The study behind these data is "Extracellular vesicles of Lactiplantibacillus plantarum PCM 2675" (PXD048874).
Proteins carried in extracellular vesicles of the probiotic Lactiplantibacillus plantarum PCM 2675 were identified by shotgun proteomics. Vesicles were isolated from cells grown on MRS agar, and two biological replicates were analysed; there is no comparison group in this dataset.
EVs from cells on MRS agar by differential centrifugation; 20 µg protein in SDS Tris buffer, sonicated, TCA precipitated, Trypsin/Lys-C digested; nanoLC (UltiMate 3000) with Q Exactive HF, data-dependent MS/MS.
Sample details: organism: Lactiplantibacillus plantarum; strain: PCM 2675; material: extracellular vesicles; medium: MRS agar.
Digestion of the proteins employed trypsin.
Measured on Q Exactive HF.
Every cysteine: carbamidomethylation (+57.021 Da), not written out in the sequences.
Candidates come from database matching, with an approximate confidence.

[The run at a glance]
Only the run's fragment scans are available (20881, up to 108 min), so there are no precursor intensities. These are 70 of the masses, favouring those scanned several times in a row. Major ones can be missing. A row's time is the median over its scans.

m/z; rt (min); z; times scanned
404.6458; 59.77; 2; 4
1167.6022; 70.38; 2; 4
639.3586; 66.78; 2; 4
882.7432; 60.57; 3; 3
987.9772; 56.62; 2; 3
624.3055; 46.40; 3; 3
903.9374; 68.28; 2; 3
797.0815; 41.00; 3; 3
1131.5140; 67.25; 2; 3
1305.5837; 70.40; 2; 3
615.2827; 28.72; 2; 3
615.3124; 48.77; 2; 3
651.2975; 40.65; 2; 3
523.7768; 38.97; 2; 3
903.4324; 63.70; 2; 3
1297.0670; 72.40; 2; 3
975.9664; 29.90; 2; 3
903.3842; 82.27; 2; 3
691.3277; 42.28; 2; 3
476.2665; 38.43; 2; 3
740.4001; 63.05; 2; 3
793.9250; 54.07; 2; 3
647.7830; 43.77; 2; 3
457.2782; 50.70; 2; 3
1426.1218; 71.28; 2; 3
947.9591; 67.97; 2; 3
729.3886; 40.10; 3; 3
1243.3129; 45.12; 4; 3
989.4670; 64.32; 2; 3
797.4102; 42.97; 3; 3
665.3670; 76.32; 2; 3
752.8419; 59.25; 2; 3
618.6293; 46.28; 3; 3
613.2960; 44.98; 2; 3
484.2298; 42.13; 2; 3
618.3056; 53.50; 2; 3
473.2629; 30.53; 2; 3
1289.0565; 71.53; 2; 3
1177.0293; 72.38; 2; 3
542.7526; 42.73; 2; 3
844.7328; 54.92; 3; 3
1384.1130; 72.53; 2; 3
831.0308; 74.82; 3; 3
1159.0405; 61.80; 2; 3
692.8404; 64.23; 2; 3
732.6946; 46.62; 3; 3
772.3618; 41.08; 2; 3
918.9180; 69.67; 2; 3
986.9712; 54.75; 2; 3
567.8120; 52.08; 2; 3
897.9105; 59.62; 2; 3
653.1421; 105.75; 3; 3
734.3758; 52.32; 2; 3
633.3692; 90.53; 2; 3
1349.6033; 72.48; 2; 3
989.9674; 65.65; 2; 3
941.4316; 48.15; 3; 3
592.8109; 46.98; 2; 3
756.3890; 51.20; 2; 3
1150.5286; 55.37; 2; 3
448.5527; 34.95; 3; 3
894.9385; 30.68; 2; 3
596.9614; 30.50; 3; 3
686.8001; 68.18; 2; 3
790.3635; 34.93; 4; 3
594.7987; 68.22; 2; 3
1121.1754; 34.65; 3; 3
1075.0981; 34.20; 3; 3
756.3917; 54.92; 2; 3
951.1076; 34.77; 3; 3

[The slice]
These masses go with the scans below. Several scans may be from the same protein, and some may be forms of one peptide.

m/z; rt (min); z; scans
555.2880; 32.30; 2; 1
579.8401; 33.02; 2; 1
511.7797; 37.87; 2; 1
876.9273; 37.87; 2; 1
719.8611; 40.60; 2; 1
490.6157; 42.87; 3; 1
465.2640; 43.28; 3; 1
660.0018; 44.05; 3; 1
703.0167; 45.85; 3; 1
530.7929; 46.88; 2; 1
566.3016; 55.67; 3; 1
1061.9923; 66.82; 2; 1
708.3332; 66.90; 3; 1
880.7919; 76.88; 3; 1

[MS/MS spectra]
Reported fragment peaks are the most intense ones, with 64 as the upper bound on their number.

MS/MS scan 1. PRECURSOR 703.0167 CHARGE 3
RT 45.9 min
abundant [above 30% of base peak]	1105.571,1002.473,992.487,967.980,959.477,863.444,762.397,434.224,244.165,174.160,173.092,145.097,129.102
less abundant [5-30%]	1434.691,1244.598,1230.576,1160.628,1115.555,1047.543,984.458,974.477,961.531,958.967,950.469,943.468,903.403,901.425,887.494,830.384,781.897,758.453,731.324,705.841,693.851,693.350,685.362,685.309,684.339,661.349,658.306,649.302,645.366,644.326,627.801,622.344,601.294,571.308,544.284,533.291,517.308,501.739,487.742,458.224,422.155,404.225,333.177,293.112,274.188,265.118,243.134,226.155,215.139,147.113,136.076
Peptide: TAN[Deamidated]GTVKDDVIETTQVTGEK (95%)
From: Elongation factor Ts (tsf, Q88VJ5, Lactiplantibacillus plantarum)
Matched peaks: 147.113 = y1; 333.177 = y3; 434.224 = y4; 533.291 = y5; 661.349 = y6; 762.397 = y7; 863.444 = y8; 992.487 = y9; 1105.571 = y10; 1434.691 = y13; 781.897 = y14(2+); 967.980 = y18(2+); 173.092 = b2; 903.403 = b9; 1002.473 = b10; 501.739 = b10(2+); 1115.555 = b11; 1244.598 = b12; 129.102 = y1-H2O; 644.326 = y6-NH3; 974.477 = y9-H2O; 487.742 = y9-H2O(2+); 544.284 = y10-H2O(2+); 958.967 = y18-H2O(2+); 984.458 = b10-H2O; 145.097 = a2; 215.139 = int(IE-CO); 243.134 = int(IE); 458.224 = int(VKDD)

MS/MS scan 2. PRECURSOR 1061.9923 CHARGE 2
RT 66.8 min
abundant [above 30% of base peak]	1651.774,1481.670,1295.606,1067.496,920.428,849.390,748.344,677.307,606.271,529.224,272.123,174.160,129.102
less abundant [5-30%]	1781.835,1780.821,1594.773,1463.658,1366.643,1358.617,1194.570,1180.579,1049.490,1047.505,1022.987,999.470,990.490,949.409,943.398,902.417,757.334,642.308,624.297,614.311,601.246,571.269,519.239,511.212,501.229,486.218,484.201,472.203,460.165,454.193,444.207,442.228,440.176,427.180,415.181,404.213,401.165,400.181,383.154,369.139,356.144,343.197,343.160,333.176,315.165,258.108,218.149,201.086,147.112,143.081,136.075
Peptide: AAEAEGIDADIFATAASDADAK (99%)
From: PTS sugar transporter subunit IIB (C6Y08_06000, A0A241RSA5, Lactiplantibacillus pentosus)
Matched peaks: 147.112 = y1; 218.149 = y2; 333.176 = y3; 404.213 = y4; 519.239 = y5; 606.271 = y6; 677.307 = y7; 748.344 = y8; 849.390 = y9; 920.428 = y10; 1067.496 = y11; 1180.579 = y12; 1295.606 = y13; 1366.643 = y14; 1481.670 = y15; 1651.774 = y17; 1780.821 = y18; 143.081 = b2; 272.123 = b3; 343.160 = b4; 472.203 = b5; 529.224 = b6; 642.308 = b7; 757.334 = b8; 943.398 = b10; 129.102 = y1-H2O; 315.165 = y3-H2O; 501.229 = y5-H2O; 902.417 = y10-H2O; 1049.490 = y11-H2O; 1463.658 = y15-H2O; 454.193 = b5-H2O; 511.212 = b6-H2O; 624.297 = b7-H2O; 444.207 = a5; 614.311 = a7; 201.086 = int(AE); 258.108 = int(AEG); 401.165 = int(AEAE); 415.181 = int(EGID); 1781.835 = y18 iso1

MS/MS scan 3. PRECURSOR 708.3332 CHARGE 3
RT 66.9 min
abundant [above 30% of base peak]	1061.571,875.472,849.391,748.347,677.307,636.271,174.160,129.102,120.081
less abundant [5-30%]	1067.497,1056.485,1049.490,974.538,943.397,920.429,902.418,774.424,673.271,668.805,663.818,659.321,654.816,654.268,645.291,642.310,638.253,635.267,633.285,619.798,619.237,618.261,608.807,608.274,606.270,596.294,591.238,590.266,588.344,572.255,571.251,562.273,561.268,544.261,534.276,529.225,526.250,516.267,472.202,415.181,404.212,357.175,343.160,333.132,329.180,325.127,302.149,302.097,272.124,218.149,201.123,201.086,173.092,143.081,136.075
Same neutral mass as scan 2, at another charge and at about the same time. Recurring here: scan 2's y2, y4, y6, y7, y8, y9, y10 and y11.
Peptide: AAEAEGIDADIFATAASDADAK (99%)
From: PTS sugar transporter subunit IIB (C6Y08_06000, A0A241RSA5, Lactiplantibacillus pentosus)
Matched peaks: 218.149 = y2; 404.212 = y4; 606.270 = y6; 677.307 = y7; 748.347 = y8; 849.391 = y9; 920.429 = y10; 1067.497 = y11; 143.081 = b2; 272.124 = b3; 343.160 = b4; 472.202 = b5; 529.225 = b6; 642.310 = b7; 943.397 = b10; 1056.485 = b11; 129.102 = y1-H2O; 201.123 = y2-NH3; 902.418 = y10-H2O; 1049.490 = y11-H2O; 302.097 = int(DAD); 357.175 = int(GIDA); 415.181 = int(EGID); 120.081 = imm F

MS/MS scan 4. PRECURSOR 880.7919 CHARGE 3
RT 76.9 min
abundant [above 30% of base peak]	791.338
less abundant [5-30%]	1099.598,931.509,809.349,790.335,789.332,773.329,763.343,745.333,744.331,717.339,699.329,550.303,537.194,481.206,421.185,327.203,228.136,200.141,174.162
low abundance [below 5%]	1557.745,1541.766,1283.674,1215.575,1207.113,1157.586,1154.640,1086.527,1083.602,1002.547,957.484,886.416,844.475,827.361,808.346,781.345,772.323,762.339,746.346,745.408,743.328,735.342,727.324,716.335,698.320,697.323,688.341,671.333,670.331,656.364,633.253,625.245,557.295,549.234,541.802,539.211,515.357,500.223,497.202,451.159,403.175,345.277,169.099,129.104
Peptide: NLVTEVADKIAEEEPASVDDALALK (99%)
From: Elongation factor Ts (tsf, Q88VJ5, Lactiplantibacillus plantarum)
Matched peaks: 515.357 = y5; 745.408 = y7; 844.475 = y8; 931.509 = y9; 1002.547 = y10; 1099.598 = y11; 550.303 = y11(2+); 957.484 = y18(2+); 1157.586 = y22(2+); 1207.113 = y23(2+); 228.136 = b2; 327.203 = b3; 557.295 = b5; 656.364 = b6; 1083.602 = b10; 1154.640 = b11; 1283.674 = b12; 1541.766 = b14; 129.104 = y1-H2O; 200.141 = a2

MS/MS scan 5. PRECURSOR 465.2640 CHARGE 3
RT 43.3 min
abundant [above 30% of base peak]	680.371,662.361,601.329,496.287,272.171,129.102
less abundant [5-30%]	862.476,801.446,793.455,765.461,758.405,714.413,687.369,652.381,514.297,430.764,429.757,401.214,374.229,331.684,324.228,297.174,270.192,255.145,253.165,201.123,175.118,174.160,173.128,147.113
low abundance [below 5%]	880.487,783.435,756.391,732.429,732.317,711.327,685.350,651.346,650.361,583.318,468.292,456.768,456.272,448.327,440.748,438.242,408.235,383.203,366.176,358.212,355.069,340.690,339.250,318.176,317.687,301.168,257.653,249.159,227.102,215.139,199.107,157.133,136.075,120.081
Peptide: none found

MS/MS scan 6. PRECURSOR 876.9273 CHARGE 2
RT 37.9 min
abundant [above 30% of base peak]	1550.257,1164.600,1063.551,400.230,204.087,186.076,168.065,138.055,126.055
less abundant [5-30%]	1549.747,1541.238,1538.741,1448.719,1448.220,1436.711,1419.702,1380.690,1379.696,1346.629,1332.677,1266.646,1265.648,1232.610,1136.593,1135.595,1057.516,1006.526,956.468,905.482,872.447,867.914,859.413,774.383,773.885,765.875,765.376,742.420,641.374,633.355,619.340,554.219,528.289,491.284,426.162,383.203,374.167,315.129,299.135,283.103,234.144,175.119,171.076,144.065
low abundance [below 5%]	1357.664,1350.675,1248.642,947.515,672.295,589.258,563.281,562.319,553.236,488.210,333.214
Peptide: STQGNTTGTYTLQPQR (99%)
From: MucBP domain-containing protein (Nizo2260_1293, A0AB34Y0V9, Lactiplantibacillus plantarum)
Matched peaks: 175.119 = y1; 400.230 = y3; 528.289 = y4; 641.374 = y5; 742.420 = y6; 905.482 = y7; 1006.526 = y8; 1063.551 = y9; 1164.600 = y10; 1265.648 = y11; 1379.696 = y12; 1436.711 = y13; 374.167 = b4; 488.210 = b5; 589.258 = b6; 383.203 = y3-NH3; 773.885 = y14-H2O(2+); 774.383 = y14-NH3(2+); 171.076 = b2-H2O; 299.135 = b3-H2O; 672.295 = b7-H2O; 1266.646 = y11 iso1; 1380.690 = y12 iso1

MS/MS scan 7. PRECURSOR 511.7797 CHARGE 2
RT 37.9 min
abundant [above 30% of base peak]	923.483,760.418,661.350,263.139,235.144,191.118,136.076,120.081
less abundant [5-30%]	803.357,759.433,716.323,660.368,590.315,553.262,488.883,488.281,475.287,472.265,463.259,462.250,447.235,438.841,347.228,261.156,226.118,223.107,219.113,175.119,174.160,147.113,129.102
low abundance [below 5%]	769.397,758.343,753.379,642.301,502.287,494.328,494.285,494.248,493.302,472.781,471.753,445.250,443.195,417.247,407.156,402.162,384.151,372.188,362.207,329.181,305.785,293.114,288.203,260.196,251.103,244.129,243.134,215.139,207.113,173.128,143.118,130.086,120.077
Peptide: VYIGDAGLSK (85%)
From: MupG family TIM beta-alpha barrel fold protein (RI555_00960, A0AAW8WAL6, Lactiplantibacillus pentosus)
Matched peaks: 147.113 = y1; 347.228 = y3; 475.287 = y5; 590.315 = y6; 760.418 = y8; 923.483 = y9; 263.139 = b2; 129.102 = y1-H2O; 130.086 = y1-NH3; 235.144 = a2; 329.181 = int(AGLS); 136.076 = imm Y

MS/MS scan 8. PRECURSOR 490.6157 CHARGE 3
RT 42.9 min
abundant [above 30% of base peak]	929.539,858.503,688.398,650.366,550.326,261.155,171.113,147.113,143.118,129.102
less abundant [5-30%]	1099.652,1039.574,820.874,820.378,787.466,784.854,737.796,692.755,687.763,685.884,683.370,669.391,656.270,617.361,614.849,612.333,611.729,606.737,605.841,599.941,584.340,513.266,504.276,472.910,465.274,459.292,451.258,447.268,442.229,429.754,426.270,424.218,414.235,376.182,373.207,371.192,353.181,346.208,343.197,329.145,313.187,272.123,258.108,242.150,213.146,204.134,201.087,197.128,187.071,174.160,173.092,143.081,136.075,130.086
Peptide: VAAEGIAAVAIKDNK (99%)
From: Elongation factor Ts (tsf, Q88VJ5, Lactiplantibacillus plantarum)
Matched peaks: 147.113 = y1; 261.155 = y2; 376.182 = y3; 504.276 = y4; 617.361 = y5; 688.398 = y6; 787.466 = y7; 858.503 = y8; 429.754 = y8(2+); 929.539 = y9; 465.274 = y9(2+); 1099.652 = y11; 550.326 = y11(2+); 614.849 = y12(2+); 650.366 = y13(2+); 685.884 = y14(2+); 171.113 = b2; 242.150 = b3; 371.192 = b4; 612.333 = b7; 683.370 = b8; 129.102 = y1-H2O; 130.086 = y1-NH3; 605.841 = y12-H2O(2+); 353.181 = b4-H2O; 143.118 = a2; 343.197 = a4; 584.340 = a7; 143.081 = int(AA); 173.092 = int(AE-CO); 187.071 = int(EG); 201.087 = int(AE); 258.108 = int(AEG); 272.123 = int(AAE); 313.187 = int(GIAA); 329.145 = int(AAEG)

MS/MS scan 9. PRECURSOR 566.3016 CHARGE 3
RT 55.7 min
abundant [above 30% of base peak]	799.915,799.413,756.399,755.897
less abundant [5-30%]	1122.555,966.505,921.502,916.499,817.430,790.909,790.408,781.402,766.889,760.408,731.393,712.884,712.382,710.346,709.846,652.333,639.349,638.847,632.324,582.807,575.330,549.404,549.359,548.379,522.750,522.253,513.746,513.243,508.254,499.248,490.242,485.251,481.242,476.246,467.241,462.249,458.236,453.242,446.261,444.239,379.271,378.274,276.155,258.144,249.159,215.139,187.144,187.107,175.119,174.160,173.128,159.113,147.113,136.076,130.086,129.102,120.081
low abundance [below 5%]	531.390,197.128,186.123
Peptide: VSSFIRFEVGEGIEK (99%)
From: Elongation factor Ts (tsf, Q88VJ5, Lactiplantibacillus plantarum)
Matched peaks: 147.113 = y1; 276.155 = y2; 446.261 = y4; 632.324 = y6; 731.393 = y7; 638.847 = y11(2+); 712.382 = y12(2+); 755.897 = y13(2+); 799.413 = y14(2+); 187.107 = b2; 966.505 = b8; 129.102 = y1-H2O; 130.086 = y1-NH3; 258.144 = y2-H2O; 790.408 = y14-H2O(2+); 766.889 = b14-H2O(2+); 159.113 = a2; 120.081 = imm F; 712.884 = y12(2+) iso1; 756.399 = y13(2+) iso1; 790.909 = y14-H2O(2+) iso1; 799.915 = y14(2+) iso1

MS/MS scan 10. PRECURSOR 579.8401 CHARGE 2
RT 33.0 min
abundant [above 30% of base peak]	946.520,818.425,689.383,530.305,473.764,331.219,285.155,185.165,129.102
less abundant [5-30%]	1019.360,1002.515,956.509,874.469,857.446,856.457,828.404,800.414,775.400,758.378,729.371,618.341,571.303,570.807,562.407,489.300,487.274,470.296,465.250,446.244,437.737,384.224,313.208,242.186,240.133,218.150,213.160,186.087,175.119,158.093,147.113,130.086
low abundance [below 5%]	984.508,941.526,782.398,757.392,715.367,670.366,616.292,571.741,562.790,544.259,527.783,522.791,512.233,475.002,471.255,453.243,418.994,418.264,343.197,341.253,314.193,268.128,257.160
Peptide: VLKEAEASIAK (99%)
From: PTS sugar transporter subunit IIB (C6Y08_06000, A0A241RSA5, Lactiplantibacillus pentosus)
Matched peaks: 147.113 = y1; 218.150 = y2; 418.264 = y4; 489.300 = y5; 618.341 = y6; 689.383 = y7; 818.425 = y8; 946.520 = y9; 473.764 = y9(2+); 530.305 = y10(2+); 213.160 = b2; 341.253 = b3; 470.296 = b4; 941.526 = b9; 129.102 = y1-H2O; 130.086 = y1-NH3; 800.414 = y8-H2O; 465.250 = y9-NH3(2+); 185.165 = a2; 242.186 = int(LK); 343.197 = int(ASIA)
Probably co-isolated: NAVVSIEDRR (2+), giving 175.119 = y1; 186.087 = b2; 285.155 = b3; 331.219 = y2; 384.224 = b4; 446.244 = y3; 471.255 = b5; 775.400 = y6; 828.404 = b8; 874.469 = y7; 984.508 = b9

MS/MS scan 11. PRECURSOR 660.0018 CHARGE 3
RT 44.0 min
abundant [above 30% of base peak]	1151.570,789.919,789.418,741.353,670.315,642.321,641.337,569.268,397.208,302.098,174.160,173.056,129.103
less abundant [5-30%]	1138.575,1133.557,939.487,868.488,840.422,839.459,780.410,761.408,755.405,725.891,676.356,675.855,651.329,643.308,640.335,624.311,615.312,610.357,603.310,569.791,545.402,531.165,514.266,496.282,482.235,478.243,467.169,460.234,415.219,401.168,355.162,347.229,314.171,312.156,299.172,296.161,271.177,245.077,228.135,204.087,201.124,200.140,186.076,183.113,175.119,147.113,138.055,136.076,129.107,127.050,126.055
Peptide: unknown

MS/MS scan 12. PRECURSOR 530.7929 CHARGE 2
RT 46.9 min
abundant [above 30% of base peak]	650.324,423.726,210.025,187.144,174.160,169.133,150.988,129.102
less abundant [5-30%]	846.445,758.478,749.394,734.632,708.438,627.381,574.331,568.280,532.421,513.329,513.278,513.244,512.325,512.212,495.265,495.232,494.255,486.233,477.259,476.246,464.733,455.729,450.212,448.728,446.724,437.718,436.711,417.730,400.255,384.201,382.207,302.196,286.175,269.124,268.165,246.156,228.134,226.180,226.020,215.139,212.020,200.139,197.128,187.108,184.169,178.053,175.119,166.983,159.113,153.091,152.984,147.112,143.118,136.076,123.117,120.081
Peptide: LTPVAGFEAR (80%)
From: Dihydrolipoyl dehydrogenase (pdhD, A0A165HX86, Lactiplantibacillus plantarum), if the peptide is right
Matched peaks: 175.119 = y1; 246.156 = y2; 650.324 = y6; 749.394 = y7; 846.445 = y8; 423.726 = y8(2+); 215.139 = b2; 197.128 = b2-H2O; 187.144 = a2; 228.134 = int(VAG); 268.165 = int(PVA); 120.081 = imm F

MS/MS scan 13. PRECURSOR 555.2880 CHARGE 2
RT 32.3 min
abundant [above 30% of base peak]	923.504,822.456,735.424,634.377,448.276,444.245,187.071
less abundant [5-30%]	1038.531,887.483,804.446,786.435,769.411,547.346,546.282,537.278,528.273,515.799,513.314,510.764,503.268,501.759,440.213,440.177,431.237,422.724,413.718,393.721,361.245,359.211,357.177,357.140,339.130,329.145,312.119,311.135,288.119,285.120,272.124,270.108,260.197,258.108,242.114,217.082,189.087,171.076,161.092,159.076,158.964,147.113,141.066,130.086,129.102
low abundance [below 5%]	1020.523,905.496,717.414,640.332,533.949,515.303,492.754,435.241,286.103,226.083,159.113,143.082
Peptide: ADTSTSVSTIK (99%)
From: MucBP domain-containing protein (Nizo2260_1293, A0AB34Y0V9, Lactiplantibacillus plantarum)
Matched peaks: 147.113 = y1; 260.197 = y2; 361.245 = y3; 448.276 = y4; 547.346 = y5; 634.377 = y6; 735.424 = y7; 822.456 = y8; 923.504 = y9; 1038.531 = y10; 187.071 = b2; 288.119 = b3; 129.102 = y1-H2O; 130.086 = y1-NH3; 717.414 = y7-H2O; 359.211 = y7-H2O(2+); 804.446 = y8-H2O; 905.496 = y9-H2O; 1020.523 = y10-H2O; 510.764 = y10-H2O(2+); 270.108 = b3-H2O; 357.140 = b4-H2O; 159.076 = a2; 546.282 = precursor-H2O(2+); 161.092 = int(TS-CO); 171.076 = int(TS-H2O); 189.087 = int(TS); 217.082 = int(DT)

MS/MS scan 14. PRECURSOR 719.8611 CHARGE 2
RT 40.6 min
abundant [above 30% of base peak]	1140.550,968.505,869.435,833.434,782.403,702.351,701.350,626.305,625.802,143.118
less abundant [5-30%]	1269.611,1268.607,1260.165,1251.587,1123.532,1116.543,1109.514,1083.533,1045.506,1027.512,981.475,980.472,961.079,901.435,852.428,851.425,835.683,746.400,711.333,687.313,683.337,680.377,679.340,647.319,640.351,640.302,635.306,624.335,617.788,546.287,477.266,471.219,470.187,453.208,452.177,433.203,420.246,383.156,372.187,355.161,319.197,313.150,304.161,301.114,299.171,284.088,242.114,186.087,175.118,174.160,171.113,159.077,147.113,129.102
Peptide: AVQGDVSGTFGTTAK (99%)
From: MucBP domain-containing protein (Nizo2260_1293, A0AB34Y0V9, Lactiplantibacillus plantarum)
Matched peaks: 147.113 = y1; 319.197 = y3; 420.246 = y4; 477.266 = y5; 624.335 = y6; 782.403 = y8; 869.435 = y9; 968.505 = y10; 1083.533 = y11; 1140.550 = y12; 1268.607 = y13; 171.113 = b2; 299.171 = b3; 471.219 = b5; 129.102 = y1-H2O; 851.425 = y9-H2O; 1123.532 = y12-NH3; 1251.587 = y13-NH3; 625.802 = y13-H2O(2+); 453.208 = b5-H2O; 143.118 = a2; 159.077 = int(GT); 186.087 = int(QG); 301.114 = int(QGD); 626.305 = y13-H2O(2+) iso1; 1269.611 = y13 iso1

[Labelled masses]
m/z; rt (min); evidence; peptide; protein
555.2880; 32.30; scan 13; ADTSTSVSTIK; MucBP domain-containing protein (A0AB34Y0V9)
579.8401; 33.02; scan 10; VLKEAEASIAK; PTS sugar transporter subunit IIB (A0A241RSA5)
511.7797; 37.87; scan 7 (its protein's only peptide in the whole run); VYIGDAGLSK; MupG family TIM beta-alpha barrel fold protein (A0AAW8WAL6) (rests on one peptide)
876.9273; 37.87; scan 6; STQGNTTGTYTLQPQR; MucBP domain-containing protein (A0AB34Y0V9)
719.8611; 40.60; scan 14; AVQGDVSGTFGTTAK; MucBP domain-containing protein (A0AB34Y0V9)
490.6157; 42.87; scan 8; VAAEGIAAVAIKDNK; tsf
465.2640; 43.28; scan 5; no label; -
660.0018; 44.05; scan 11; no label; -
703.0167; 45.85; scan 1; TAN[Deamidated]GTVKDDVIETTQVTGEK; tsf
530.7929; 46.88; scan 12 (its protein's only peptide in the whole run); LTPVAGFEAR (uncertain); pdhD, if the peptide is right (rests on one peptide)
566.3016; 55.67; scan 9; VSSFIRFEVGEGIEK; tsf
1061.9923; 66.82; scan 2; AAEAEGIDADIFATAASDADAK; PTS sugar transporter subunit IIB (A0A241RSA5)
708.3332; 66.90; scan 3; AAEAEGIDADIFATAASDADAK; PTS sugar transporter subunit IIB (A0A241RSA5)
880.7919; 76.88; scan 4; NLVTEVADKIAEEEPASVDDALALK; tsf

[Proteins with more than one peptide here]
- Scans 1, 4, 8 and 9: 4 peptides of Elongation factor Ts (tsf, Q88VJ5, Lactiplantibacillus plantarum). These scans cover residues 56-70, 91-135 and 263-277 of its 292 residues.
- Scans 2, 3 and 10: 2 peptides of PTS sugar transporter subunit IIB (C6Y08_06000, A0A241RSA5, Lactiplantibacillus pentosus). These scans cover residues 26-47 and 93-103 of its 105 residues.
- Scans 6, 13 and 14: 3 peptides of MucBP domain-containing protein (Nizo2260_1293, A0AB34Y0V9, Lactiplantibacillus plantarum). These scans cover residues 70-80, 908-923 and 1044-1058 of its 1257 residues.